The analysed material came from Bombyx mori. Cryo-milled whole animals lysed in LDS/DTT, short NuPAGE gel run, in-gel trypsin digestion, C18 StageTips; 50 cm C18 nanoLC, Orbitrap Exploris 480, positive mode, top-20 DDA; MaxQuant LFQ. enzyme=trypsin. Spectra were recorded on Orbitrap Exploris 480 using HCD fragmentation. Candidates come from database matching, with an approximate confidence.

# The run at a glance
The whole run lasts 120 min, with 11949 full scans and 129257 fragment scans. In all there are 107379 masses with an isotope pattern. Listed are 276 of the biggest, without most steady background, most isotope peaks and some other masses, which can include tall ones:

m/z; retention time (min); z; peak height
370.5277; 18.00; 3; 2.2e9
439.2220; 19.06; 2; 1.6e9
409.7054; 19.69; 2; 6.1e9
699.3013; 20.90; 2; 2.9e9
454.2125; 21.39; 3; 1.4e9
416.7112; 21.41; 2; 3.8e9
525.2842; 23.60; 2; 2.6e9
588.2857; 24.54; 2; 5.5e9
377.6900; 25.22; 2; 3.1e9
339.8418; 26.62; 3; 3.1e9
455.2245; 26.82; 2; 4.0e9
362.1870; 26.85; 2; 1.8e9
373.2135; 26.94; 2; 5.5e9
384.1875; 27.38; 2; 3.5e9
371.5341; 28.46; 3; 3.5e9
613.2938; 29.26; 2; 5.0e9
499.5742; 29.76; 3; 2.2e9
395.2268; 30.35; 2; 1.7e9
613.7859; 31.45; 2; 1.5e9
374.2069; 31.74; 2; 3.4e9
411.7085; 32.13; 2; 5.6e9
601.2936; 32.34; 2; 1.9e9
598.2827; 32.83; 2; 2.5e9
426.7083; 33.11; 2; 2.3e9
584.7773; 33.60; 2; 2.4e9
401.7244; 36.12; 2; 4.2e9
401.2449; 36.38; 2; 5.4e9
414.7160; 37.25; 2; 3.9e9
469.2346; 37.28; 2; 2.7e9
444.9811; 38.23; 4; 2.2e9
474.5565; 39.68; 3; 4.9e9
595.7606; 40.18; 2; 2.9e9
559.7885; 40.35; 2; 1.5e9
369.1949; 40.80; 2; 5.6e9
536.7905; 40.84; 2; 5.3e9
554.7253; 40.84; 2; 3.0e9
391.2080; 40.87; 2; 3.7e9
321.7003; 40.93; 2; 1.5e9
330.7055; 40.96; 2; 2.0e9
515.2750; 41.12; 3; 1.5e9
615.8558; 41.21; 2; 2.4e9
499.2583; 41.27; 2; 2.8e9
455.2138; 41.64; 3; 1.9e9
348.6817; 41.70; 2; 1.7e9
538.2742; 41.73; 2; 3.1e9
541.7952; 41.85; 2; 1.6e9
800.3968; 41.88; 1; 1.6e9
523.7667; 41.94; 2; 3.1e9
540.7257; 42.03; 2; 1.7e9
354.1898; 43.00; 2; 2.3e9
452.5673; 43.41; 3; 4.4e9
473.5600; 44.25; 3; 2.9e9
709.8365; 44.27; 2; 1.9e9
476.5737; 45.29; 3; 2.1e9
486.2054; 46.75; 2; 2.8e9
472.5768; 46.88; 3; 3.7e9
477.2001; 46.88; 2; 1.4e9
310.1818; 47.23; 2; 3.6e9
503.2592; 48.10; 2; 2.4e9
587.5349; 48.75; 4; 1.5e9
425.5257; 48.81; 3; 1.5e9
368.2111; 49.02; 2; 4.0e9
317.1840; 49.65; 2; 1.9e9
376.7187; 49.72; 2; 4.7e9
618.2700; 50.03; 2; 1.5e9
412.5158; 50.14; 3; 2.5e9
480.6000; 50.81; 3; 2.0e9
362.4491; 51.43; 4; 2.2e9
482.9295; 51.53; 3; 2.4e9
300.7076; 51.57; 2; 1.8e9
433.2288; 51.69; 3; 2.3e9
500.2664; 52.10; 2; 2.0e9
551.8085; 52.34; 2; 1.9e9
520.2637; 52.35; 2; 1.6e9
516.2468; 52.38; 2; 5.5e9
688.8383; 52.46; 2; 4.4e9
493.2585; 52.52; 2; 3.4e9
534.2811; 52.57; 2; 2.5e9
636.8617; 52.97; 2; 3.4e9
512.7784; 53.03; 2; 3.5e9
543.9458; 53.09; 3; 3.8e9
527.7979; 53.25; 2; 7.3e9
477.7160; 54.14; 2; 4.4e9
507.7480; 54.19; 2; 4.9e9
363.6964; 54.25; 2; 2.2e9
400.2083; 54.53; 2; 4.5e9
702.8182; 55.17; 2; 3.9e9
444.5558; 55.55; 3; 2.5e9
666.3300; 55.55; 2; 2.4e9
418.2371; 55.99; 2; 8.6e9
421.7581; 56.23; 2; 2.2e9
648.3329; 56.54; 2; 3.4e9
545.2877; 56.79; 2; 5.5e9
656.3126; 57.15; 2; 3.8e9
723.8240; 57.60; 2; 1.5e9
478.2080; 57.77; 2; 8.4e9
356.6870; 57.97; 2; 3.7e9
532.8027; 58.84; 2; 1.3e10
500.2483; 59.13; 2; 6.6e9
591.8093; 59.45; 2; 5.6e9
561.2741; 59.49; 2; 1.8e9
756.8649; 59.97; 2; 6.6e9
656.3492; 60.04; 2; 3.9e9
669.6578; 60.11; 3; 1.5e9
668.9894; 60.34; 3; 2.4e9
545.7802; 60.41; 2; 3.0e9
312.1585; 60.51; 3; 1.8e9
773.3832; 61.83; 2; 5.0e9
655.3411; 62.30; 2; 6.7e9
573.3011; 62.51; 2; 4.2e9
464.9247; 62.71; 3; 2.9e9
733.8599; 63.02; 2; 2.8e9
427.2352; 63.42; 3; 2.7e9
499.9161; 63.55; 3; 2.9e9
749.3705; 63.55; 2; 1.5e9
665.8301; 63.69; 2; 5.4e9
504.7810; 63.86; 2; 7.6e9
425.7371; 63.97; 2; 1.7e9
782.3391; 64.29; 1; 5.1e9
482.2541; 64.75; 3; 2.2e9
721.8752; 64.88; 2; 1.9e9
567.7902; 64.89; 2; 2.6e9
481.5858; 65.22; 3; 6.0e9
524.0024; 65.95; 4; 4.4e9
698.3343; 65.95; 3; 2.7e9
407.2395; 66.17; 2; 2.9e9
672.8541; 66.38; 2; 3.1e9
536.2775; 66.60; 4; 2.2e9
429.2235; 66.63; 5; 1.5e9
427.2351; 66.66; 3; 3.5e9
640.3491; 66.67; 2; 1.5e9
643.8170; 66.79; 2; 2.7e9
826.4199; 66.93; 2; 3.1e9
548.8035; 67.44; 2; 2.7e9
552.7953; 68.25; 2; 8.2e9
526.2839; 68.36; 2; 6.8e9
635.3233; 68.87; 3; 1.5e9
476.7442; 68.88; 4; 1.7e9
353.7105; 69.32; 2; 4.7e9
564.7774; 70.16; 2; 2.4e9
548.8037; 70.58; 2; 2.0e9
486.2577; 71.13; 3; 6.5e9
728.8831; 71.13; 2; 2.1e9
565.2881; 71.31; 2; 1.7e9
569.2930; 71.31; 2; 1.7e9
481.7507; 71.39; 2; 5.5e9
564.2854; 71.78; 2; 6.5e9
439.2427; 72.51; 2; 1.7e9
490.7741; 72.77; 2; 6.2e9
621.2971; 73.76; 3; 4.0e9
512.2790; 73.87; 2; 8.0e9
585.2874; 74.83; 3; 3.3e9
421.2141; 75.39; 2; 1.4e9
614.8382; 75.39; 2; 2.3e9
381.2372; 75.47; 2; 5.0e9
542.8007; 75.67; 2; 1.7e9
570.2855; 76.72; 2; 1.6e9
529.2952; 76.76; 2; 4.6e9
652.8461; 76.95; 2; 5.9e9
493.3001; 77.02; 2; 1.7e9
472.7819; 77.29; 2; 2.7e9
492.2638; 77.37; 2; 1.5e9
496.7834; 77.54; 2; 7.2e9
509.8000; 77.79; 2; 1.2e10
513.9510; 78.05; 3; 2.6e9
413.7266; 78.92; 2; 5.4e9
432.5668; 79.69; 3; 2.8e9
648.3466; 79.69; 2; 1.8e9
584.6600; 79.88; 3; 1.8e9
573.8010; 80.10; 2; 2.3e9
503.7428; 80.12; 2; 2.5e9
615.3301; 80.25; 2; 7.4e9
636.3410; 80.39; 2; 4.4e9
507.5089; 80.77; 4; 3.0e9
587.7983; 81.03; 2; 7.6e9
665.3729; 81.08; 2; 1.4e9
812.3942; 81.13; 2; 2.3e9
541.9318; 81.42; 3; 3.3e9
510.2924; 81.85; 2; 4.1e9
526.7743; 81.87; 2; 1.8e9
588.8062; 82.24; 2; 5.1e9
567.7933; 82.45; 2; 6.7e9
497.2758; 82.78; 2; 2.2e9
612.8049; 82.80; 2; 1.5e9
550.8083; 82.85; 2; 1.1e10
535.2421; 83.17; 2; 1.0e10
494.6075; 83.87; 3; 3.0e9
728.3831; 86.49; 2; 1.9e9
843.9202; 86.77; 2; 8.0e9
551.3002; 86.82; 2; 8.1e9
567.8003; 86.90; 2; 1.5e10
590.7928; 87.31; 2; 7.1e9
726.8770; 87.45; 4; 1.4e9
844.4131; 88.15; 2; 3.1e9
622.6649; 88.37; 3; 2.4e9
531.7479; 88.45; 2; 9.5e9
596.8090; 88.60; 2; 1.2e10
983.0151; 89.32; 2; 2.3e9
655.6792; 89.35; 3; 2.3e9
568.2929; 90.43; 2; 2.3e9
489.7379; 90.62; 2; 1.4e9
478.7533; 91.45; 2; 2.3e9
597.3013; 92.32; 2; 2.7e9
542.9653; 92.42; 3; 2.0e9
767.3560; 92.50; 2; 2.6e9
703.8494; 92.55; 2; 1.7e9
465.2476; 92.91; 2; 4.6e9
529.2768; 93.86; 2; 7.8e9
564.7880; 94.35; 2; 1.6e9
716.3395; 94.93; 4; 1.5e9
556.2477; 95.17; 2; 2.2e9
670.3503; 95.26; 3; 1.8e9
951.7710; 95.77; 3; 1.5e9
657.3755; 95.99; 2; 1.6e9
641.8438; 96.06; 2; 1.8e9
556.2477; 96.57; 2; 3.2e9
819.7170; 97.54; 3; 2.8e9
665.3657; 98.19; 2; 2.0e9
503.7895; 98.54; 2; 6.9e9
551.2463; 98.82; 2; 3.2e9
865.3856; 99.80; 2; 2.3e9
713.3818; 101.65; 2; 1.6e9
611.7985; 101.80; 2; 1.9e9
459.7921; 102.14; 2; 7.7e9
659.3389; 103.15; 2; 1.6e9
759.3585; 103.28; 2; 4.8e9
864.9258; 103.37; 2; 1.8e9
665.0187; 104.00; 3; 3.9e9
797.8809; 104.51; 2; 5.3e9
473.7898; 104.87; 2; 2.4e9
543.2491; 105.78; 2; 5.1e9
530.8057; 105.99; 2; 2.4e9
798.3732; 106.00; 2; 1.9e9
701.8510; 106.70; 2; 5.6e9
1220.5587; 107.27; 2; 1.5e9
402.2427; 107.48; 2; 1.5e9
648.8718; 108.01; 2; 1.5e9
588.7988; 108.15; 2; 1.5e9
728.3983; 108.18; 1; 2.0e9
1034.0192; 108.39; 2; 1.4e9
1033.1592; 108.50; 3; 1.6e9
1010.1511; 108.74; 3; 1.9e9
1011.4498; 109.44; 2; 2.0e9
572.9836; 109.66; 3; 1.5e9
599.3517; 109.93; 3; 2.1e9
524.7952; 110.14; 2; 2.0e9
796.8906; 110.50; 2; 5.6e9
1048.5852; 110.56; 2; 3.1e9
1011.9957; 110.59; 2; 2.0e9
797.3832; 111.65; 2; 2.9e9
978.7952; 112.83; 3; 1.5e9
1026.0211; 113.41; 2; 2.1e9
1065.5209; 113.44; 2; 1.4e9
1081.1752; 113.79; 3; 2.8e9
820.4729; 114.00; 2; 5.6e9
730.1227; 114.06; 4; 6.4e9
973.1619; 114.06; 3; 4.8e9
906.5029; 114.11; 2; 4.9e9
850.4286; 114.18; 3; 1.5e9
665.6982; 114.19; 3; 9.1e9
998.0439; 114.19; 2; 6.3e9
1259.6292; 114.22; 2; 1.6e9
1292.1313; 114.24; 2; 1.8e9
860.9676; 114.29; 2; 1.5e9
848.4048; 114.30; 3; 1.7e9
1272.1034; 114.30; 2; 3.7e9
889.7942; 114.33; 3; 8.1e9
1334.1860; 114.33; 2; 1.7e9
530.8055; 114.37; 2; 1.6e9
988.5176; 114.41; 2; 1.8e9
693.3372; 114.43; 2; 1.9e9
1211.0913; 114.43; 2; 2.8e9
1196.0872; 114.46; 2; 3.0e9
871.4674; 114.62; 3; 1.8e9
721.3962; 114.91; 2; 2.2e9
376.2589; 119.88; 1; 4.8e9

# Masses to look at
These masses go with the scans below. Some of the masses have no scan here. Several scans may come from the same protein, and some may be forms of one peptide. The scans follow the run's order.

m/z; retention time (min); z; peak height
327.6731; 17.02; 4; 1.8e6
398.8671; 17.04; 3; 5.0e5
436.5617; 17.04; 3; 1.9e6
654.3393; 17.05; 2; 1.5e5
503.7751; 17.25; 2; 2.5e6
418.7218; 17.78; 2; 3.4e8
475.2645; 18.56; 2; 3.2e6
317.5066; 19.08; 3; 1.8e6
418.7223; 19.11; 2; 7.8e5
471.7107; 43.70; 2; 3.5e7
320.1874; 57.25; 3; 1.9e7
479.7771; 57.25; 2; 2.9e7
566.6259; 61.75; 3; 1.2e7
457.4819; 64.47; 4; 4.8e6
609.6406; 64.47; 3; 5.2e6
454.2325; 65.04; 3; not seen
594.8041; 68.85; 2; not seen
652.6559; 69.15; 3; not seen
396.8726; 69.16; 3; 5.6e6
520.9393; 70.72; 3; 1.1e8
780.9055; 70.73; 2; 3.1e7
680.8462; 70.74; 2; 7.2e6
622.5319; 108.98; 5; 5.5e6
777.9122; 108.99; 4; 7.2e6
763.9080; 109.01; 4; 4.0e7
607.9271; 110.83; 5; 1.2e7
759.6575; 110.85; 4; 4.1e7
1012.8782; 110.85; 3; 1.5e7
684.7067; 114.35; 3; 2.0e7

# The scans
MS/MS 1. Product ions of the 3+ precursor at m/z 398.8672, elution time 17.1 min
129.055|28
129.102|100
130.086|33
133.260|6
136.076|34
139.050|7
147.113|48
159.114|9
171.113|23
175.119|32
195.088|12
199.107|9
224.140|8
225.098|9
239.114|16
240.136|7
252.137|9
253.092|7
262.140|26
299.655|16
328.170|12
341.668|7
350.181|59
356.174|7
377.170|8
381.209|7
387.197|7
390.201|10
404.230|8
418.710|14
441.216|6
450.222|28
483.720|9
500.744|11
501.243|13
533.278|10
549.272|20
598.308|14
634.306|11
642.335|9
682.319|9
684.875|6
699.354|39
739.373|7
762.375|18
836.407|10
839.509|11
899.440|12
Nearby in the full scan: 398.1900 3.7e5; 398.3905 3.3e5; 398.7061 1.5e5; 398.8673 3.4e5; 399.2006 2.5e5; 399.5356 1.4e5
Annotation: y1 = 147.113, y2 = 262.140, y3 = 377.170, y6 = 762.375, y7 = 899.440, y7 2+ = 450.222, y8 2+ = 500.744, y9 2+ = 549.272, y1-H2O = 129.102, y1-NH3 = 130.086, y7-H2O 2+ = 441.216, QTRD internal = 501.243
Best hit: PPTHQTRDDK 0.99
Protein: Egg-specific protein (693022, Q17219)

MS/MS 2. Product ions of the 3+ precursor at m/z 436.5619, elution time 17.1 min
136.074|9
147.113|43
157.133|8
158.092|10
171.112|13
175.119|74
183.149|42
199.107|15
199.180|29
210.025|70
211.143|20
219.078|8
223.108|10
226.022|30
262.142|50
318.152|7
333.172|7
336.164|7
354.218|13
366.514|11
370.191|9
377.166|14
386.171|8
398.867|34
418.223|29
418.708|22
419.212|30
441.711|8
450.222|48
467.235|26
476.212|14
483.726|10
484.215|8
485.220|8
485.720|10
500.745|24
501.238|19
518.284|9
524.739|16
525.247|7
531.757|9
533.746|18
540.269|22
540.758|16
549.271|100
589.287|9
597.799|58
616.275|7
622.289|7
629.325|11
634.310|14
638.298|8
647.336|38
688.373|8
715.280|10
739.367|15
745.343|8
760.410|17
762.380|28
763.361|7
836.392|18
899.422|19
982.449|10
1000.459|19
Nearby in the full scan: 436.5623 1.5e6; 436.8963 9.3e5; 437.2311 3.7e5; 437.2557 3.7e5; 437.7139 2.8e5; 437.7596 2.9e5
Relative to scan 1, the neutral mass is about 113.08 Da heavier. The two peak together, so the shorter may have broken off the longer in the ion source. Recurring here: that scan's y1, y2, y3, y6, y7, y7 2+, y8 2+ and y9 2+.
Annotation: y1 = 147.113, y2 = 262.142, y3 = 377.166, y5 = 634.310, y6 = 762.380, y7 = 899.422, y7 2+ = 450.222, y8 2+ = 500.745, y9 2+ = 549.271, y9 3+ = 366.514, y10 2+ = 597.799, y10 3+ = 398.867, b2 = 211.143, y6-NH3 = 745.343, y7-NH3 2+ = 441.711, y9-H2O 2+ = 540.269, y9-NH3 2+ = 540.758, y10-NH3 2+ = 589.287, a2 = 183.149, PT-CO internal = 171.112, PT internal = 199.107, PTH internal = 336.164
Best hit: IPPTHQTRDDK 0.99
Protein: Egg-specific protein (693022, Q17219)

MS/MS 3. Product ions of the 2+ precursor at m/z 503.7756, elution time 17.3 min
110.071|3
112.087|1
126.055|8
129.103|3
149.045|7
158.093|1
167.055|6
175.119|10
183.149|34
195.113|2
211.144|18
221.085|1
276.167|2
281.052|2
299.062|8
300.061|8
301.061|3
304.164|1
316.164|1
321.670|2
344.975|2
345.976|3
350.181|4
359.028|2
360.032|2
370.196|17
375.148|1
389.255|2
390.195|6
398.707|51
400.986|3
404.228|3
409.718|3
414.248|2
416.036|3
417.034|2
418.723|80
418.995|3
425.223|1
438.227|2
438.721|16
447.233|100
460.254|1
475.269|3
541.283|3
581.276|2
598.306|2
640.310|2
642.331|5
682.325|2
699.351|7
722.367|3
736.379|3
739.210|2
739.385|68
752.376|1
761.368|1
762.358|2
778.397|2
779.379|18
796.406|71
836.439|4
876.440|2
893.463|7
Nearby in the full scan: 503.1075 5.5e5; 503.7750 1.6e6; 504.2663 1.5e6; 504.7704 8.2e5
Against scan 2, the neutral mass is about 301.13 Da lighter. Recurring here: scan 2's b2. Shifted by that mass, divided by the ion's charge: that scan's y7 to 598.306 (y4 here), y8 2+ to 350.181 (y5 2+ here), y9 2+ to 398.707 (y6 2+ here), y10 2+ to 447.233 (y7 2+ here).
Annotation: y1 = 175.119, y2 = 276.167, y3 = 404.228, y4 = 598.306, y5 = 699.351, y5 2+ = 350.181, y6 = 796.406, y6 2+ = 398.707, y7 = 893.463, y7 2+ = 447.233, b2 = 211.144, y1-NH3 = 158.093, y4-NH3 = 581.276, y5-NH3 = 682.325, y6-H2O = 778.397, y6-NH3 = 779.379, y6-NH3 2+ = 390.195, y7-NH3 = 876.440, y7-H2O 2+ = 438.227, y7-NH3 2+ = 438.721, a2 = 183.149, PP internal = 195.113, imm(H) = 110.071, imm(R-NH3) = 112.087
Best hit: IPPTH(cam)QTR 0.75
Protein: Egg-specific protein (693022, Q17219), if the peptide is right

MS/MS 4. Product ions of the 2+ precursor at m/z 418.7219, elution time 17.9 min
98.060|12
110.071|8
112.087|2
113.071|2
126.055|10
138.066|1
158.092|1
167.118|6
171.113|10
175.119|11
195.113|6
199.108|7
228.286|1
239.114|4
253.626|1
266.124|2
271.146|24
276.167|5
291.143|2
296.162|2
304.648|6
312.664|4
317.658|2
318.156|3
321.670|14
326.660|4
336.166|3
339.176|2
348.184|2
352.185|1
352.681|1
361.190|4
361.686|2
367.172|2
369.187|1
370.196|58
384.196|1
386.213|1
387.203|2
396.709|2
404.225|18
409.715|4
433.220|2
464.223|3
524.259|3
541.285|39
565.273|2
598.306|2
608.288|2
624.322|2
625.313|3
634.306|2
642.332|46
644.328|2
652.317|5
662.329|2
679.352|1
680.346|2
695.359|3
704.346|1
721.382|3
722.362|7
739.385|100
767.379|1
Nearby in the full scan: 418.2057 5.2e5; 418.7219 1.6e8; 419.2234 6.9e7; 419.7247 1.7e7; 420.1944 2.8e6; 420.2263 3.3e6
Relative to scan 1, the neutral mass is about 358.15 Da lighter. Moved by the same mass, divided by the ion's charge: scan 1's y6 to 404.225 (y3 here), y7 to 541.285 (y4 here), y7 2+ to 271.146 (y4 2+ here), y8 2+ to 321.670 (y5 2+ here), y9 2+ to 370.196 (y6 2+ here).
Annotation: y1 = 175.119, y2 = 276.167, y3 = 404.225, y4 = 541.285, y4 2+ = 271.146, y5 = 642.332, y5 2+ = 321.670, y6 = 739.385, y6 2+ = 370.196, b2 = 195.113, b3 = 296.162, b4 = 433.220, b6 = 662.329, y1-NH3 = 158.092, y3-H2O = 386.213, y3-NH3 = 387.203, y4-NH3 = 524.259, y5-H2O = 624.322, y5-H2O 2+ = 312.664, y6-NH3 = 722.362, y6-H2O 2+ = 361.190, y6-NH3 2+ = 361.686, a2 = 167.118, parent-H2O 2+ = 409.715, PT-CO internal = 171.113, PT internal = 199.108, TH internal = 239.114, HQ internal = 266.124, PTH-H2O internal = 318.156, PTH internal = 336.166, THQ internal = 367.172, PTHQ internal = 464.223, PTHQT internal = 565.273, imm(H) = 110.071, imm(R-NH3) = 112.087
Best hit: PPTHQTR 0.99
Protein: Egg-specific protein (693022, Q17219)

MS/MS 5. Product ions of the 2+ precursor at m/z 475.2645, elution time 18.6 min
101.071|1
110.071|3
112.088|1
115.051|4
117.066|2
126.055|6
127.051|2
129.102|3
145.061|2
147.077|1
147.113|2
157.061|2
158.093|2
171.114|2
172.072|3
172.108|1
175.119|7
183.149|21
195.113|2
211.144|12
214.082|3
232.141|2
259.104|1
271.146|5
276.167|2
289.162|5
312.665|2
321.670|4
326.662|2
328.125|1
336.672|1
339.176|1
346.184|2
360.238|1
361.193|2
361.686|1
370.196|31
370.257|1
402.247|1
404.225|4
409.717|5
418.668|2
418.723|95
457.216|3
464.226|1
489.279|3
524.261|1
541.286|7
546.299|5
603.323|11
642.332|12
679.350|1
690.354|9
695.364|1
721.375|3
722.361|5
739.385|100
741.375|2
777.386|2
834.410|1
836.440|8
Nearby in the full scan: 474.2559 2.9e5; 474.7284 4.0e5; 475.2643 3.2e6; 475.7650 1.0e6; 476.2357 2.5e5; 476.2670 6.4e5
Compared with scan 4, this peptide measures about 113.09 Da heavier. Recurring here: scan 4's y2, y3, y4, y4 2+, y5, y5 2+, y6 and y6 2+. Moved by the same mass: that scan's b4 to 546.299 (b5 here).
Annotation: y1 = 175.119, y2 = 276.167, y3 = 404.225, y4 = 541.286, y4 2+ = 271.146, y5 = 642.332, y5 2+ = 321.670, y6 = 739.385, y6 2+ = 370.196, y7 = 836.440, y7 2+ = 418.723, b2 = 211.144, b5 = 546.299, y1-NH3 = 158.093, y4-NH3 = 524.261, y5-H2O 2+ = 312.665, y6-H2O = 721.375, y6-NH3 = 722.361, y6-H2O 2+ = 361.193, y6-NH3 2+ = 361.686, y7-H2O 2+ = 409.717, a2 = 183.149, PP internal = 195.113, PTHQ internal = 464.226, imm(Q) = 101.071, imm(H) = 110.071, imm(R-NH3) = 112.088
Best hit: IPPTHQTR 0.99
Protein: Egg-specific protein (693022, Q17219)

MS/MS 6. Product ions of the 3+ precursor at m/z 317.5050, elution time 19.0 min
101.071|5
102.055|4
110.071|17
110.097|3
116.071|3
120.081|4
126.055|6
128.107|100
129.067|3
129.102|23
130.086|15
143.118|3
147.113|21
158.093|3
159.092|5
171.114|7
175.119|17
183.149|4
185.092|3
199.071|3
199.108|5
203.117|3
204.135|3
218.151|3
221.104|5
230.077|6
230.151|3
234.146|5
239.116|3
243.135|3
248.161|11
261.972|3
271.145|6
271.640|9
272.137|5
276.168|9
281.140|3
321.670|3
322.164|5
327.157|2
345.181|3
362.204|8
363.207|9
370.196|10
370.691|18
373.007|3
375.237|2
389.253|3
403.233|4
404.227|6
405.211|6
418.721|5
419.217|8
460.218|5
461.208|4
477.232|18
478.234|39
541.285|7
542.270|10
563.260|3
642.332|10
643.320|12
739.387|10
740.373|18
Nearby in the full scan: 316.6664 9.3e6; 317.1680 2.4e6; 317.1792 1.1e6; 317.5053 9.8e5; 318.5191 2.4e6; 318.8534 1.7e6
Relative to scan 5, the neutral mass is about 0.98 Da heavier. Shared peaks include scan 5's y1 and y2. Moved by the same mass, divided by the ion's charge: that scan's y3 to 405.211, y4 to 542.270, y4 2+ to 271.640, y5 to 643.320, y5 2+ to 322.164.
Annotation: y1 = 175.119, y2 = 276.168, y3 = 405.211, y4 = 542.270, y4 2+ = 271.640, y5 = 643.320, y5 2+ = 322.164, y6 = 740.373, y6 2+ = 370.691, y7 2+ = 419.217, y1-NH3 = 158.093, a2 = 183.149, imm(H) = 110.071
Best hit: IPPTHQ(deam)TR 0.90
Protein: Egg-specific protein (693022, Q17219)

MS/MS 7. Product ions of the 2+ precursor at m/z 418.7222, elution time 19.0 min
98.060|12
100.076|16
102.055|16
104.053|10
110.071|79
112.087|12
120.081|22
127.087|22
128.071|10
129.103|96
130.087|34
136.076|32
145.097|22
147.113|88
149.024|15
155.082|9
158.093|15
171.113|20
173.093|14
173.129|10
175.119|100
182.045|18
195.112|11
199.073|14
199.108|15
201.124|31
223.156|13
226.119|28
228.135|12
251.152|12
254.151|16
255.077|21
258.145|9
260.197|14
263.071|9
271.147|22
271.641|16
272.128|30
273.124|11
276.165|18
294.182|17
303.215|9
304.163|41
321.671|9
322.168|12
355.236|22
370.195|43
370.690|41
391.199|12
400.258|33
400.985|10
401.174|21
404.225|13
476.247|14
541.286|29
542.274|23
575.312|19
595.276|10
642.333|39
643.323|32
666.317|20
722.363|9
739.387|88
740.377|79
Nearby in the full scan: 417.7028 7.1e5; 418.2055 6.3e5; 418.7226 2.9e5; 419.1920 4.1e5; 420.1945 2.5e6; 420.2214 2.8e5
Same precursor as scan 4. Shared peaks include that scan's y2, y3, y4, y4 2+, y5, y5 2+, y6 and y6 2+.
Annotation: y1 = 175.119, y2 = 276.165, y3 = 404.225, y4 = 541.286, y4 2+ = 271.147, y5 = 642.333, y5 2+ = 321.671, y6 = 739.387, y6 2+ = 370.195, b2 = 195.112, y1-NH3 = 158.093, y6-NH3 = 722.363, imm(H) = 110.071, imm(R-NH3) = 112.087
Best hit: PPTHQTR 0.99
Protein: Egg-specific protein (693022, Q17219)

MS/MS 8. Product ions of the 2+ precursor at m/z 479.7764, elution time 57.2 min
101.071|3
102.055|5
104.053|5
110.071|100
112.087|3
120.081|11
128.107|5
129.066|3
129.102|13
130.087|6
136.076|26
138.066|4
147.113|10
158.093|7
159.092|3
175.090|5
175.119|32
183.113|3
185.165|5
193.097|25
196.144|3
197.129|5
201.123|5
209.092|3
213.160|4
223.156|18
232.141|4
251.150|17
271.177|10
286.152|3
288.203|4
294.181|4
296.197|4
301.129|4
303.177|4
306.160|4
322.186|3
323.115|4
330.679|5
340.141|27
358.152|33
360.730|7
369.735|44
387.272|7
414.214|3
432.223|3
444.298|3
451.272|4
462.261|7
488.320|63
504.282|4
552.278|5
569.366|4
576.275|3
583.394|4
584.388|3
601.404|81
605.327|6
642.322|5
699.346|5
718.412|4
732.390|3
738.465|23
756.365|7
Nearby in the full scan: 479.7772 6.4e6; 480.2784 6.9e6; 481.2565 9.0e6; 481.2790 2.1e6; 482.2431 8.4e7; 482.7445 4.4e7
Annotation: y1 = 175.119, y2 = 288.203, y3 = 387.272, y4 = 488.320, y5 = 601.404, y6 = 738.465, y6 2+ = 369.735, b3 = 358.152, y1-NH3 = 158.093, y2-NH3 = 271.177, y5-H2O = 583.394, y6-H2O 2+ = 360.730, b3-H2O = 340.141, a2 = 193.097, TV-H2O internal = 183.113, VL-CO internal = 185.165, TV internal = 201.123, VL internal = 213.160, HL-CO internal = 223.156, HL internal = 251.150, YH internal = 301.129, YHL internal = 414.214, imm(H) = 110.071, imm(R-NH3) = 112.087, imm(Y) = 136.076
Best hit: GYHLTVLR 0.99
Protein: Egg-specific protein (693022, Q17219)

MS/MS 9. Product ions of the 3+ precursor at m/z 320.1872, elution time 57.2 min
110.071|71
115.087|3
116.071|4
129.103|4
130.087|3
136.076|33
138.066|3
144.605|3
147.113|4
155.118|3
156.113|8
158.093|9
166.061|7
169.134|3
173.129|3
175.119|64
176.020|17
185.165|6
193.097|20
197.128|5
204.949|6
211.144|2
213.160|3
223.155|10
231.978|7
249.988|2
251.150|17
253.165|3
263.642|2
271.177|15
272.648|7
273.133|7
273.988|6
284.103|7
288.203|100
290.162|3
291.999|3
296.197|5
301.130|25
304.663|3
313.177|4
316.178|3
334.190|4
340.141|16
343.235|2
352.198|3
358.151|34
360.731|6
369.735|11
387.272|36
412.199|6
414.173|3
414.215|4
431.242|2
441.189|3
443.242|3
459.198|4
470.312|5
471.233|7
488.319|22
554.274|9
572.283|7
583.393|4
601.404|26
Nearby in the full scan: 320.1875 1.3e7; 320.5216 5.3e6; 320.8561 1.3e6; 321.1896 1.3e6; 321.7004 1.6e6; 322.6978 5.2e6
Same neutral mass as scan 8, at another charge and at about the same time. The peaks in common include scan 8's b3, y1, y2, y3, y4, y5 and y6 2+.
Annotation: y1 = 175.119, y2 = 288.203, y2 2+ = 144.605, y3 = 387.272, y4 = 488.319, y5 = 601.404, y6 2+ = 369.735, b3 = 358.151, b4 = 471.233, b5 = 572.283, y1-NH3 = 158.093, y2-NH3 = 271.177, y4-H2O = 470.312, y5-H2O = 583.393, y6-H2O 2+ = 360.731, b3-H2O = 340.141, b5-H2O = 554.274, a2 = 193.097, a4 = 443.242, VL-CO internal = 185.165, VL internal = 213.160, HL-CO internal = 223.155, HL internal = 251.150, YH-CO internal = 273.133, YH internal = 301.130, HLT-H2O internal = 334.190, HLT internal = 352.198, YHL internal = 414.215, imm(H) = 110.071, imm(Y) = 136.076
Best hit: GYHLTVLR 0.99
Protein: Egg-specific protein (693022, Q17219)

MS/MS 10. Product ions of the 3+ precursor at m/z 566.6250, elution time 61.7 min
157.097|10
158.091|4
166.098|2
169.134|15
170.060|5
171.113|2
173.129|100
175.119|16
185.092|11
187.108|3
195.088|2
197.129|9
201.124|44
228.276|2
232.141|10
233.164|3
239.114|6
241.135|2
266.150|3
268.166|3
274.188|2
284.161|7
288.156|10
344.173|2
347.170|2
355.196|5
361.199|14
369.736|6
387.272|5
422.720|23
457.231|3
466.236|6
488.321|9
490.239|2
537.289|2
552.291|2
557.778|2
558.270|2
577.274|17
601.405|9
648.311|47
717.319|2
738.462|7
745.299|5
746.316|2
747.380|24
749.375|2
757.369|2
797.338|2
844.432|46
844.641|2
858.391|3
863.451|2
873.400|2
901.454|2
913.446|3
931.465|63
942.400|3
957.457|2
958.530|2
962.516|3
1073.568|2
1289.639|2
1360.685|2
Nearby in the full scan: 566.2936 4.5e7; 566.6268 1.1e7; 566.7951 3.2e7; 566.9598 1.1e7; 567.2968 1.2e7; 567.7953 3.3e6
Relative to scan 9, this peptide measures about 739.31 Da heavier. Recurring here: scan 9's y1, y3, y4, y5 and y6 2+.
Annotation: y1 = 175.119, y3 = 387.272, y4 = 488.321, y5 = 601.405, y6 = 738.462, y6 2+ = 369.736, y8 = 958.530, y9 = 1073.568, y9 2+ = 537.289, y11 = 1289.639, y12 = 1360.685, b2 = 239.114, b8 = 797.338, y1-NH3 = 158.091, b9-H2O = 942.400
Best hit: HTVATDDGYHLTVLR 0.90
Protein: Egg-specific protein (693022, Q17219)

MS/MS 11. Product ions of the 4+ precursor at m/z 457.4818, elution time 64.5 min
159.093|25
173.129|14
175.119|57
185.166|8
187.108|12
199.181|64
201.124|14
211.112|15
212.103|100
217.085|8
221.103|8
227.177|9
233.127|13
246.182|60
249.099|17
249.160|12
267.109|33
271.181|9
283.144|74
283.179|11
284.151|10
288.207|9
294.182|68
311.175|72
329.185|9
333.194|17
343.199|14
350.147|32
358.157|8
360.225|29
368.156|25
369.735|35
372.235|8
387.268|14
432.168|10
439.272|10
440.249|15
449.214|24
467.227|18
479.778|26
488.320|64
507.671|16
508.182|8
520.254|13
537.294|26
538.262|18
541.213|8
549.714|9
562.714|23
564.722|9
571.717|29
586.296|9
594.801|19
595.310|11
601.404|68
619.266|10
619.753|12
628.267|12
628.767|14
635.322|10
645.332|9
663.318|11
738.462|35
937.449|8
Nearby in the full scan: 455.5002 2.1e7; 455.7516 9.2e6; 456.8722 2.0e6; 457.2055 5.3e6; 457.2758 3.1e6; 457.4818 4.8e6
Compared with scan 10, the neutral mass is about 129.04 Da heavier. Recurring here: that scan's y1, y3, y4, y5, y6, y6 2+ and y9 2+. Moved by the same mass: scan 10's b2 to 368.156 (b3 here).
Annotation: y1 = 175.119, y2 = 288.207, y3 = 387.268, y4 = 488.320, y5 = 601.404, y6 = 738.462, y6 2+ = 369.735, y8 2+ = 479.778, y9 2+ = 537.294, y10 2+ = 594.801, y11 2+ = 645.332, b2 = 267.109, b3 = 368.156, b4 = 467.227, b5 = 538.262, y2-NH3 = 271.181, y10-NH3 2+ = 586.296, b2-H2O = 249.099, b3-H2O = 350.147, b4-H2O = 449.214, b5-H2O = 520.254
Best hit: EHTVATDDGYHLTVLR 0.99
Protein: Egg-specific protein (693022, Q17219)

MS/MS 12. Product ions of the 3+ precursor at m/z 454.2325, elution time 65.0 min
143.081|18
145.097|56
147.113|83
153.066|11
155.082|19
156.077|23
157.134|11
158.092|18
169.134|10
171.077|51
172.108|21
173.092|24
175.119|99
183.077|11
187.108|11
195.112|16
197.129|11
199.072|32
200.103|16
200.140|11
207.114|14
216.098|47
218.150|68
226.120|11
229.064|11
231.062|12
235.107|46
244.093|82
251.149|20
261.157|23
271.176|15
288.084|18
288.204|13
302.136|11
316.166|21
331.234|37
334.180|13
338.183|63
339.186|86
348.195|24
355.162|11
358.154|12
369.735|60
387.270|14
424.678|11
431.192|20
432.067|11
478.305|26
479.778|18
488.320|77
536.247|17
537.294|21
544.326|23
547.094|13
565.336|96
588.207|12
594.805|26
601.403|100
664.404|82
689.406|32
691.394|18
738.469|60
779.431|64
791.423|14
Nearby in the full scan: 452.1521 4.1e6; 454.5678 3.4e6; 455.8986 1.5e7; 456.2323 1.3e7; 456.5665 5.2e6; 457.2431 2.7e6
Against scan 10, the neutral mass is about 337.18 Da lighter. Recurring here: that scan's y1, y3, y4, y5, y6, y6 2+ and y9 2+.
Annotation: y1 = 175.119, y2 = 288.204, y3 = 387.270, y4 = 488.320, y5 = 601.403, y6 = 738.469, y6 2+ = 369.735, y8 2+ = 479.778, y9 2+ = 537.294, y10 2+ = 594.805, b2 = 173.092, y1-NH3 = 158.092, y2-NH3 = 271.176, b2-H2O = 155.082, a2 = 145.097, DDG internal = 288.084, GYH internal = 358.154
Best hit: ATDDGYHLTVLR 0.99
Protein: Egg-specific protein (693022, Q17219)

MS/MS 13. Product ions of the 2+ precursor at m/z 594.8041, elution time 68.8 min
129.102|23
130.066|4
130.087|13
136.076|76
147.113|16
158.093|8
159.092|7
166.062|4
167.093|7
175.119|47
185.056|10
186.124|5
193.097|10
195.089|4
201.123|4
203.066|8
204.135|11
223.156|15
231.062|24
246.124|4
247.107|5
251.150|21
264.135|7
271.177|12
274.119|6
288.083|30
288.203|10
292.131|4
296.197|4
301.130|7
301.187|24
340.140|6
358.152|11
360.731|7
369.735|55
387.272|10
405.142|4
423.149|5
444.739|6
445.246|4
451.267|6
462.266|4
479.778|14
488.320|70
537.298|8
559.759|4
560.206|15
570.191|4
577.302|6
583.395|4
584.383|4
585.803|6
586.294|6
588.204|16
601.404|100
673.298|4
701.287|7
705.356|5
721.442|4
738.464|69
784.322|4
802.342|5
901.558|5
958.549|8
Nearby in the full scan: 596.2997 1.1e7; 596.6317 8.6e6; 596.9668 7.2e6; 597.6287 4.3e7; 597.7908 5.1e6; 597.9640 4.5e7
Against scan 12, the neutral mass is about 172.08 Da lighter. The peaks in common include scan 12's y1, y2, y3, y4, y5, y6, y6 2+ and y8 2+.
Annotation: y1 = 175.119, y2 = 288.203, y3 = 387.272, y4 = 488.320, y5 = 601.404, y6 = 738.464, y6 2+ = 369.735, y7 2+ = 451.267, y8 = 958.549, y8 2+ = 479.778, b2 = 231.062, b3 = 288.083, b5 = 588.204, b6 = 701.287, b7 = 802.342, y1-NH3 = 158.093, y2-NH3 = 271.177, y5-H2O = 583.395, y5-NH3 = 584.383, y6-NH3 = 721.442, y6-H2O 2+ = 360.731, b5-H2O = 570.191, b7-H2O = 784.322, a2 = 203.066, a6 = 673.298, parent-H2O 2+ = 585.803, parent-NH3 2+ = 586.294, TV internal = 201.123, HL-CO internal = 223.156, HL internal = 251.150, YH internal = 301.130, GYH internal = 358.152, imm(Y) = 136.076
Best hit: DDGYHLTVLR 0.99
Protein: Egg-specific protein (693022, Q17219)

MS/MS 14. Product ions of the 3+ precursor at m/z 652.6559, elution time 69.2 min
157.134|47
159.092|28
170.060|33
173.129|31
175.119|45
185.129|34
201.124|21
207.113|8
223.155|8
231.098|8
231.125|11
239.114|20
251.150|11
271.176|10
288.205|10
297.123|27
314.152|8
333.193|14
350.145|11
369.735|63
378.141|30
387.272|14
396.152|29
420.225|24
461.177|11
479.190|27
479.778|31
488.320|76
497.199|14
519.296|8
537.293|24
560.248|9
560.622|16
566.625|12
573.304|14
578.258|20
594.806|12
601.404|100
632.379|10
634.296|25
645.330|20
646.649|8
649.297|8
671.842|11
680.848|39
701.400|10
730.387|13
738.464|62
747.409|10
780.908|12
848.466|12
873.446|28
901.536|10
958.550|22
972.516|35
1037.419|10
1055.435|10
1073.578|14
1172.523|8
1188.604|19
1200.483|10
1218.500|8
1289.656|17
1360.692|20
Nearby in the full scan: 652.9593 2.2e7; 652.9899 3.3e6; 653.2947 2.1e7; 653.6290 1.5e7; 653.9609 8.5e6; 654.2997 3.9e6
Relative to scan 11, this peptide measures about 129.05 Da heavier. Shared peaks include scan 11's y4, y5, y6, y6 2+, y8 2+, y9 2+, y10 2+ and y11 2+. Moved by the same mass: scan 11's b2 to 396.152 (b3 here), b3 to 497.199 (b4 here).
Annotation: y1 = 175.119, y2 = 288.205, y3 = 387.272, y4 = 488.320, y5 = 601.404, y6 = 738.464, y6 2+ = 369.735, y7 = 901.536, y8 = 958.550, y8 2+ = 479.778, y9 = 1073.578, y9 2+ = 537.293, y10 = 1188.604, y10 2+ = 594.806, y11 = 1289.656, y11 2+ = 645.330, y12 = 1360.692, y12 2+ = 680.848, y13 2+ = 730.387, y14 2+ = 780.908, y15 3+ = 566.625, b3 = 396.152, b4 = 497.199, b10 = 1055.435, b11 = 1218.500, y2-NH3 = 271.176, y12-H2O 2+ = 671.842, b3-H2O = 378.141, b4-H2O = 479.190, b5-H2O = 578.258, b6-H2O = 649.297, b10-H2O = 1037.419, b11-H2O = 1200.483, a2 = 231.098, parent-H2O 3+ = 646.649, TV-CO internal = 173.129, TV internal = 201.124, HL-CO internal = 223.155, HT internal = 239.114, HL internal = 251.150
Best hit: EEHTVATDDGYHLTVLR 0.99
Protein: Egg-specific protein (693022, Q17219)

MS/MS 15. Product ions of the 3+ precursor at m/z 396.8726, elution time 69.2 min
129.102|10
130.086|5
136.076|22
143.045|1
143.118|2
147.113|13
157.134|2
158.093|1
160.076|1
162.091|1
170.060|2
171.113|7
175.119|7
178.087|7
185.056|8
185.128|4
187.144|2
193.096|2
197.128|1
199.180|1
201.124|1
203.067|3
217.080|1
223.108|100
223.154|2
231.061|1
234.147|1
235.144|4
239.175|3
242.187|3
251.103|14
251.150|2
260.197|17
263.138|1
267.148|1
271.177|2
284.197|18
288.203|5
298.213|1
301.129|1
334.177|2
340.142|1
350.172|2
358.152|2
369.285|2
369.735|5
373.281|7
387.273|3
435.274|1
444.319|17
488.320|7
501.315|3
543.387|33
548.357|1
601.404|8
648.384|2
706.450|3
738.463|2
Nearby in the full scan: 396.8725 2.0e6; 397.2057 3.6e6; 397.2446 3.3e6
Same neutral mass as scan 13, in a different charge state and at about the same time. Recurring here: that scan's b2, y1, y2, y3, y4, y5, y6 and y6 2+.
Annotation: y1 = 175.119, y2 = 288.203, y3 = 387.273, y4 = 488.320, y5 = 601.404, y6 = 738.463, y6 2+ = 369.735, b2 = 231.061, y1-NH3 = 158.093, y2-NH3 = 271.177, a2 = 203.067, imm(Y) = 136.076
Best hit: DDGYHLTVLR 0.98
Protein: Egg-specific protein (693022, Q17219)

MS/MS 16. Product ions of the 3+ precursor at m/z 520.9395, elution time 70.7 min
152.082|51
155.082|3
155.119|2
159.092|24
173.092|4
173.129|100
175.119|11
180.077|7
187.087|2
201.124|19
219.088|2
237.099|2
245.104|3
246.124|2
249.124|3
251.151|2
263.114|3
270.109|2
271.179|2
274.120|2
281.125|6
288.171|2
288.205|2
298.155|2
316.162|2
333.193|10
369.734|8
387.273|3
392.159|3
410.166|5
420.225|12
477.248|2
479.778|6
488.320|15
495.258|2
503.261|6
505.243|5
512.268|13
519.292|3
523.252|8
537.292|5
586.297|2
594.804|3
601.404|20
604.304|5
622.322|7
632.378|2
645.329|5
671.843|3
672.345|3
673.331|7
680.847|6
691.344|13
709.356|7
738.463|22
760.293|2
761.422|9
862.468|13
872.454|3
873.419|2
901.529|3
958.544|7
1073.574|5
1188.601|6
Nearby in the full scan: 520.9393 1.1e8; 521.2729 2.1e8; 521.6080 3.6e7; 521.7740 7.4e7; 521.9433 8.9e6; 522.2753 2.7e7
Against scan 10, the neutral mass is about 137.06 Da lighter. The peaks in common include scan 10's y3, y4, y5, y6, y6 2+, y8, y9 and y9 2+.
Annotation: y1 = 175.119, y2 = 288.205, y3 = 387.273, y4 = 488.320, y5 = 601.404, y6 = 738.463, y6 2+ = 369.734, y7 = 901.529, y8 = 958.544, y8 2+ = 479.778, y9 = 1073.574, y9 2+ = 537.292, y10 = 1188.601, y10 2+ = 594.804, y11 2+ = 645.329, y12 2+ = 680.847, b2 = 201.124, y2-NH3 = 271.179, y10-NH3 2+ = 586.297, y12-H2O 2+ = 671.843, a2 = 173.129, AT-H2O internal = 155.082, AT internal = 173.092, HL internal = 251.151, y12-H2O 2+ M+1 = 672.345
Best hit: TVATDDGYHLTVLR 0.99
Protein: Egg-specific protein (693022, Q17219)

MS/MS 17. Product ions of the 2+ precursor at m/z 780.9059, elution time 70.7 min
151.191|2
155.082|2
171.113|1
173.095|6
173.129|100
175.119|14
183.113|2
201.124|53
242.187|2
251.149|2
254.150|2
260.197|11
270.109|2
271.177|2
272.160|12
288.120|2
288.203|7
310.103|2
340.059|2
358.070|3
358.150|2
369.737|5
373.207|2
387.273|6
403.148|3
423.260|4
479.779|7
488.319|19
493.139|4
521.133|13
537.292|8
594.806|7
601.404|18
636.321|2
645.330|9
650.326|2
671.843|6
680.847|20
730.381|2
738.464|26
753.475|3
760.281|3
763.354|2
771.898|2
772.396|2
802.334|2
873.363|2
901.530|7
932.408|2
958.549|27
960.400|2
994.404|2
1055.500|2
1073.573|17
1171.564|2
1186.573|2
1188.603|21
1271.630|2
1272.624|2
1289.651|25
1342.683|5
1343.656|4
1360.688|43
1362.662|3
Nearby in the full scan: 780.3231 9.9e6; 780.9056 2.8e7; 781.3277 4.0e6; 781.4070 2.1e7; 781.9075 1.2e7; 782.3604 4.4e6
The same neutral mass as scan 16, in a different charge state and at about the same time. The peaks in common include that scan's y8, y8 2+, y9, y9 2+, y10, y10 2+, y11 2+ and y12 2+.
Annotation: y1 = 175.119, y2 = 288.203, y3 = 387.273, y4 = 488.319, y5 = 601.404, y6 = 738.464, y7 = 901.530, y8 = 958.549, y8 2+ = 479.779, y9 = 1073.573, y9 2+ = 537.292, y10 = 1188.603, y10 2+ = 594.806, y11 = 1289.651, y11 2+ = 645.330, y12 = 1360.688, y12 2+ = 680.847, y13 2+ = 730.381, b2 = 201.124, b3 = 272.160, b4 = 373.207, b9 = 960.400, y2-NH3 = 271.177, y11-H2O = 1271.630, y11-NH3 = 1272.624, y11-H2O 2+ = 636.321, y12-H2O = 1342.683, y12-NH3 = 1343.656, y12-H2O 2+ = 671.843, b2-H2O = 183.113, b3-H2O = 254.150, a2 = 173.129, a9 = 932.408, parent-H2O 2+ = 771.898, parent-NH3 2+ = 772.396, VA internal = 171.113, HL internal = 251.149, ATD-H2O internal = 270.109, ATD internal = 288.120, GYH internal = 358.150, ATDD internal = 403.148
Best hit: TVATDDGYHLTVLR 0.99
Protein: Egg-specific protein (693022, Q17219)

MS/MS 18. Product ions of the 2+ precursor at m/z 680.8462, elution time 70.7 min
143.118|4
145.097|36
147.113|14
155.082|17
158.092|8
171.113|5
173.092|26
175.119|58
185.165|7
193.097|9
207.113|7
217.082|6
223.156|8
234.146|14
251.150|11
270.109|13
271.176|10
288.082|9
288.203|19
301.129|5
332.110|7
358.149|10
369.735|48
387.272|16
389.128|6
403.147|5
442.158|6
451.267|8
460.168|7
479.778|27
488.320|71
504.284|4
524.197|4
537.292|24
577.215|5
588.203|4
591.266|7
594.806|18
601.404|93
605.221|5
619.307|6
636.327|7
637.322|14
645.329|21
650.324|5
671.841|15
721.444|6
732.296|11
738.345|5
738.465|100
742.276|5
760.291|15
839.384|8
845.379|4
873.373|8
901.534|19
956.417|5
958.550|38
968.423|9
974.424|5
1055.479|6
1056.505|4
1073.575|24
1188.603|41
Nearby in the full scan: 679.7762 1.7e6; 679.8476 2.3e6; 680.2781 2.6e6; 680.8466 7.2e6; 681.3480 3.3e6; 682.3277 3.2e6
The same neutral mass as scan 12, at another charge, but 6 min later. Shared peaks include that scan's y3, y4, y5, y6, y6 2+, y8 2+, y9 2+ and y10 2+.
Annotation: y1 = 175.119, y2 = 288.203, y3 = 387.272, y4 = 488.320, y5 = 601.404, y6 = 738.465, y6 2+ = 369.735, y7 = 901.534, y7 2+ = 451.267, y8 = 958.550, y8 2+ = 479.778, y9 = 1073.575, y9 2+ = 537.292, y10 = 1188.603, y10 2+ = 594.806, y11 2+ = 645.329, b2 = 173.092, b4 = 403.147, b5 = 460.168, b7 = 760.291, b8 = 873.373, b9 = 974.424, y1-NH3 = 158.092, y2-NH3 = 271.176, y11-H2O 2+ = 636.327, b2-H2O = 155.082, b3-H2O = 270.109, b5-H2O = 442.158, b6-H2O = 605.221, b7-H2O = 742.276, b9-H2O = 956.417, b10-H2O = 1055.479, a2 = 145.097, a7 = 732.296, a8 = 845.379, parent-H2O 2+ = 671.841, TD internal = 217.082, HL-CO internal = 223.156, HL internal = 251.150, DDG internal = 288.082, YH internal = 301.129, TDD internal = 332.110, GYH internal = 358.149, TDDG internal = 389.128
Best hit: ATDDGYHLTVLR 0.99
Protein: Egg-specific protein (693022, Q17219)

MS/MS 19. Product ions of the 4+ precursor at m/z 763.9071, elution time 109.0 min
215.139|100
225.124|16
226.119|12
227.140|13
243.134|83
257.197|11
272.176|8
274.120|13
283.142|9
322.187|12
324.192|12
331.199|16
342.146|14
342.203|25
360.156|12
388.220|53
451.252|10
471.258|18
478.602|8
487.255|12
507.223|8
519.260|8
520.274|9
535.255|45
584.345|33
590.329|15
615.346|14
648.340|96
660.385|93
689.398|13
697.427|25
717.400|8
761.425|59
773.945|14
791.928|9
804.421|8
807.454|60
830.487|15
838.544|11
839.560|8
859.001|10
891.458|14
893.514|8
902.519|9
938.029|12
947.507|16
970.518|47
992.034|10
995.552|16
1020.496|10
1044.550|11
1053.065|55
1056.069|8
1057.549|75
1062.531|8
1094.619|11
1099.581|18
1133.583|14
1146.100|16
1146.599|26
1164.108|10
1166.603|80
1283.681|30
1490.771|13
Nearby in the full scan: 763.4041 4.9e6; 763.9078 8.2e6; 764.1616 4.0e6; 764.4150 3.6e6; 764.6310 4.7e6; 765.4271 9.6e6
Annotation: y3 = 331.199, y4 = 388.220, y5 = 535.255, y6 = 648.340, y7 = 761.425, y8 = 947.507, y9 = 1062.531, b4 = 487.255, b5 = 615.346, b13 2+ = 717.400, b13 3+ = 478.602, b14 2+ = 773.945, b15 2+ = 830.487, b16 2+ = 859.001, b17 2+ = 902.519, b18 2+ = 938.029, b19 2+ = 995.552, b20 2+ = 1053.065, b21 2+ = 1146.100, y5-CH4SO = 471.258, y6-CH4SO = 584.345, y7-CH4SO = 697.427, y19-NH3 2+ = 1020.496, b17-H2O 2+ = 893.514, b20-NH3 2+ = 1044.550, b21 2+ M+1 = 1146.599
Best hit: DDKKKPVALLMHGLLGSADDWLLM(ox)GPSK picked at isotope +1 0.99
Protein: Egg-specific protein (693022, Q17219)

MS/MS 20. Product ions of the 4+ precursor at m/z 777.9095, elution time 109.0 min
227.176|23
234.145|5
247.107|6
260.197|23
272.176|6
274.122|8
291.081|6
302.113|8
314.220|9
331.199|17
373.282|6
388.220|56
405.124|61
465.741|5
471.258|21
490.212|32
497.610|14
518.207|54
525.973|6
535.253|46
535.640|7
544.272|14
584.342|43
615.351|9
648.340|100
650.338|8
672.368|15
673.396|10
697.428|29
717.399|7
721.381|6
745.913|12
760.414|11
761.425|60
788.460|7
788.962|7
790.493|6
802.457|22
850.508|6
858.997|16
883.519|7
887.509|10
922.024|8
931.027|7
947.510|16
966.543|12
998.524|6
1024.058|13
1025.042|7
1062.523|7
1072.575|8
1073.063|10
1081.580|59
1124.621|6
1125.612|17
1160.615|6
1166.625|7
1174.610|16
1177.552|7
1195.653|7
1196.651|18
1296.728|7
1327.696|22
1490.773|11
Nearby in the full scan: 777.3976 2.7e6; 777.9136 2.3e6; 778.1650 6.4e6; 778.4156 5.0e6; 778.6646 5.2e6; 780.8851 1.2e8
Annotation: y2 = 234.145, y3 = 331.199, y4 = 388.220, y5 = 535.253, y6 = 648.340, y7 = 761.425, y8 = 947.510, y9 = 1062.523, y10 = 1177.552, b4 = 544.272, b5 = 672.368, b11 = 1296.728, b12 2+ = 717.399, b13 2+ = 745.913, b13 3+ = 497.610, b14 2+ = 802.457, b15 2+ = 858.997, b16 2+ = 887.509, b17 2+ = 931.027, b18 2+ = 966.543, b19 2+ = 1024.058, b20 2+ = 1081.580, b20 3+ = 721.381, b21 2+ = 1174.610, y5-CH4SO = 471.258, y6-CH4SO = 584.342, y7-CH4SO = 697.428, y8-NH3 2+ = 465.741, b17-H2O 2+ = 922.024, b20-H2O 2+ = 1072.575, b20-NH3 2+ = 1073.063, LL internal = 227.176, DW internal = 302.113, KK(cam) internal = 314.220
Best hit: DDKK(cam)KPVALLMHGLLGSADDWLLM(ox)GPSK 0.30; else DDK(cam)KKPVALLMHGLLGSADDWLLM(ox)GPSK 0.30; else DDKKK(cam)PVALLMHGLLGSADDWLLM(ox)GPSK 0.05
Protein: Egg-specific protein (693022, Q17219), if the peptide is right

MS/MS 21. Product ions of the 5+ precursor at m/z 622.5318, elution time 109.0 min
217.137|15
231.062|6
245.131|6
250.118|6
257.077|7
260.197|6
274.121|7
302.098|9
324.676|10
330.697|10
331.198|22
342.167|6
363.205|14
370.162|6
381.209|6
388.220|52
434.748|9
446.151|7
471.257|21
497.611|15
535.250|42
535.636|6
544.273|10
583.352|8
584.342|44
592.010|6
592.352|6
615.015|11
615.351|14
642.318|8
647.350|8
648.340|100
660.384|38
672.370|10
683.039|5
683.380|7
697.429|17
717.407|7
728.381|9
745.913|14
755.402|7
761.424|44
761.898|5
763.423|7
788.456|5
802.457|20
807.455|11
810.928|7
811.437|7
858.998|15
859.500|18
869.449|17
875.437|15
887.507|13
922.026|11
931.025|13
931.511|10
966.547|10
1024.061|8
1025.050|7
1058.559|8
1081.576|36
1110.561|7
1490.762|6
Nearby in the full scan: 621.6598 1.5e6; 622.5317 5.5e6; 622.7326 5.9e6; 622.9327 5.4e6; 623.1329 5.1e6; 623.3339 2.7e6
Annotation: y3 = 331.198, y4 = 388.220, y5 = 535.250, y6 = 648.340, y6 2+ = 324.676, y7 = 761.424, b2 = 231.062, b4 = 544.273, b5 = 672.370, b7 2+ = 434.748, b10 2+ = 583.352, b12 2+ = 717.407, b13 2+ = 745.913, b13 3+ = 497.611, b14 2+ = 802.457, b15 2+ = 858.998, b16 2+ = 887.507, b16 3+ = 592.010, b17 2+ = 931.025, b18 2+ = 966.547, b19 2+ = 1024.061, b19 3+ = 683.039, b20 2+ = 1081.576, y5-CH4SO = 471.257, y6-CH4SO = 584.342, y7-CH4SO = 697.429, b17-H2O 2+ = 922.026, LM-CO internal = 217.137, LM internal = 245.131, ADD internal = 302.098, b19 3+ M+1 = 683.380, b15 2+ M+1 = 859.500
Best hit: DDKK(cam)KPVALLMHGLLGSADDWLLM(ox)GPSK 0.35; else DDK(cam)KKPVALLMHGLLGSADDWLLM(ox)GPSK 0.35
Protein: Egg-specific protein (693022, Q17219), if the peptide is right

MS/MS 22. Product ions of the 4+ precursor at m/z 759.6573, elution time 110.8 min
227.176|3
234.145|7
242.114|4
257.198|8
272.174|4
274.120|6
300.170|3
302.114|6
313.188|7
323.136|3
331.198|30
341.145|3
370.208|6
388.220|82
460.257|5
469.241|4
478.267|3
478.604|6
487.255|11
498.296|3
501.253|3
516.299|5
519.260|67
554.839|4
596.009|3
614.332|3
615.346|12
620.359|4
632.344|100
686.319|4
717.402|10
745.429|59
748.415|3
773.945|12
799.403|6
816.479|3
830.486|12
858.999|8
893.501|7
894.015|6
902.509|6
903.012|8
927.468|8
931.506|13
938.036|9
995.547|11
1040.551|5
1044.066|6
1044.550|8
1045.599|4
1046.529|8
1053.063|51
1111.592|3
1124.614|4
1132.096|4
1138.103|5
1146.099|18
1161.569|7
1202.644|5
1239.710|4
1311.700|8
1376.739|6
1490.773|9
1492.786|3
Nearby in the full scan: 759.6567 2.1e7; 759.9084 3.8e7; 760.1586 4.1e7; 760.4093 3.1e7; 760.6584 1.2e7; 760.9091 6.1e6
Annotation: y2 = 234.145, y3 = 331.198, y4 = 388.220, y5 = 519.260, y6 = 632.344, y7 = 745.429, y8 = 931.506, y9 = 1046.529, y10 = 1161.569, b4 = 487.255, b5 = 615.346, b9 2+ = 498.296, b10 2+ = 554.839, b11 = 1239.710, b11 2+ = 620.359, b13 2+ = 717.402, b13 3+ = 478.604, b14 2+ = 773.945, b14 3+ = 516.299, b15 2+ = 830.486, b16 2+ = 858.999, b17 2+ = 902.509, b18 2+ = 938.036, b19 2+ = 995.547, b20 2+ = 1053.063, b21 2+ = 1146.099, b22 2+ = 1202.644, y3-H2O = 313.188, y4-H2O = 370.208, y5-H2O = 501.253, y6-H2O = 614.332, b3-H2O = 341.145, b4-H2O = 469.241, b17-H2O 2+ = 893.501, b20-H2O 2+ = 1044.066, b20-NH3 2+ = 1044.550, LL internal = 227.176, GPS internal = 242.114, KK internal = 257.198, WL-CO internal = 272.174, DW-CO internal = 274.120, WL internal = 300.170, DW internal = 302.114, b17 2+ M+1 = 903.012
Best hit: DDKKKPVALLMHGLLGSADDWLLMGPSK 0.99
Protein: Egg-specific protein (693022, Q17219)

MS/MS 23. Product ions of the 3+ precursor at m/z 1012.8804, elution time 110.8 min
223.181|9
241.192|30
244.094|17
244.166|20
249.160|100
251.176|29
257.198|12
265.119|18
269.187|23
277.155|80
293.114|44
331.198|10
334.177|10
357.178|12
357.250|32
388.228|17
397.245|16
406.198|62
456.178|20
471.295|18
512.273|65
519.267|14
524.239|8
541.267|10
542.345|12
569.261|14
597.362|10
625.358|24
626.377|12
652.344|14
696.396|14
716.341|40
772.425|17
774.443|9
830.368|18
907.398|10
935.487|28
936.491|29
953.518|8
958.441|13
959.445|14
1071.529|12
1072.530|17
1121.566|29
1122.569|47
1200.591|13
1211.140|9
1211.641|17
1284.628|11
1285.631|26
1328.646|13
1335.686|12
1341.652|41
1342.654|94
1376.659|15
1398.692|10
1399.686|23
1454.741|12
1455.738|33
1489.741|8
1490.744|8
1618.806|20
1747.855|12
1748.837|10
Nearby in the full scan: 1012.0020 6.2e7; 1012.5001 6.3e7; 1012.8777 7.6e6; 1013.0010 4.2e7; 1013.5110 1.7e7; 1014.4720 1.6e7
Annotation: y3 = 331.198, y5 = 519.267, y13 = 1376.659, y14 = 1489.741, y23 2+ = 1211.140, y23 2+ M+1 = 1211.641, y14 M+1 = 1490.744
Best hit: DDKKKPVALLMHGLLGSADDWLLMGPSK picked at isotope +1 0.60
Protein: Egg-specific protein (693022, Q17219), if the peptide is right

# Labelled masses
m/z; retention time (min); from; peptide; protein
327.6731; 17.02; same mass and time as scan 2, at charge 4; IPPTHQTRDDK; Egg-specific protein (Q17219)
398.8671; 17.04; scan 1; PPTHQTRDDK; Egg-specific protein (Q17219)
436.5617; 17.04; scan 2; IPPTHQTRDDK; Egg-specific protein (Q17219)
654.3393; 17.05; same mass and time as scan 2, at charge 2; IPPTHQTRDDK; Egg-specific protein (Q17219)
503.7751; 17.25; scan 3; IPPTH(cam)QTR (uncertain); Egg-specific protein (Q17219), if the peptide is right
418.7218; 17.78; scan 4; PPTHQTR; Egg-specific protein (Q17219)
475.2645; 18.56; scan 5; IPPTHQTR; Egg-specific protein (Q17219)
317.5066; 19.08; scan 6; IPPTHQ(deam)TR; Egg-specific protein (Q17219)
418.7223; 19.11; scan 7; PPTHQTR; Egg-specific protein (Q17219)
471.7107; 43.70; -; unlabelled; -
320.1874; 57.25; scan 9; GYHLTVLR; Egg-specific protein (Q17219)
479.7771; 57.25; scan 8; GYHLTVLR; Egg-specific protein (Q17219)
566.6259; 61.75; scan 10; HTVATDDGYHLTVLR; Egg-specific protein (Q17219)
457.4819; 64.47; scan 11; EHTVATDDGYHLTVLR; Egg-specific protein (Q17219)
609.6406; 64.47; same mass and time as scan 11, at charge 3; EHTVATDDGYHLTVLR; Egg-specific protein (Q17219)
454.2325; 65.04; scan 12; ATDDGYHLTVLR; Egg-specific protein (Q17219)
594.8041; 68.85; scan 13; DDGYHLTVLR; Egg-specific protein (Q17219)
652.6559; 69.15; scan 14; EEHTVATDDGYHLTVLR; Egg-specific protein (Q17219)
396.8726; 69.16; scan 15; DDGYHLTVLR; Egg-specific protein (Q17219)
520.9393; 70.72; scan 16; TVATDDGYHLTVLR; Egg-specific protein (Q17219)
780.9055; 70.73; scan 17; TVATDDGYHLTVLR; Egg-specific protein (Q17219)
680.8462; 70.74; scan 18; ATDDGYHLTVLR; Egg-specific protein (Q17219)
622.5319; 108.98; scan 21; DDKK(cam)KPVALLMHGLLGSADDWLLM(ox)GPSK (only a guess); Egg-specific protein (Q17219), if the peptide is right
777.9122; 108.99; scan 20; DDKK(cam)KPVALLMHGLLGSADDWLLM(ox)GPSK (only a guess); Egg-specific protein (Q17219), if the peptide is right
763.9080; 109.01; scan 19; DDKKKPVALLMHGLLGSADDWLLM(ox)GPSK picked at isotope +1; Egg-specific protein (Q17219)
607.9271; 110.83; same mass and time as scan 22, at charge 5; DDKKKPVALLMHGLLGSADDWLLMGPSK; Egg-specific protein (Q17219)
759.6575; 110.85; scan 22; DDKKKPVALLMHGLLGSADDWLLMGPSK; Egg-specific protein (Q17219)
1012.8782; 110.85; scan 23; DDKKKPVALLMHGLLGSADDWLLMGPSK picked at isotope +1 (uncertain); Egg-specific protein (Q17219), if the peptide is right
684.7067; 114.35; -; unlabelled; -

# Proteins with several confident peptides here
- Scans 1, 2, 4, 5, 6, 7, 8, 9, 10, 11, 12, 13, 14, 15, 16, 17, 18, 19 and 22: 12 peptides of Egg-specific protein (693022, Q17219). These scans cover residues 204-256 of its 559 residues. Scans 3, 20, 21 and 23 may belong here too.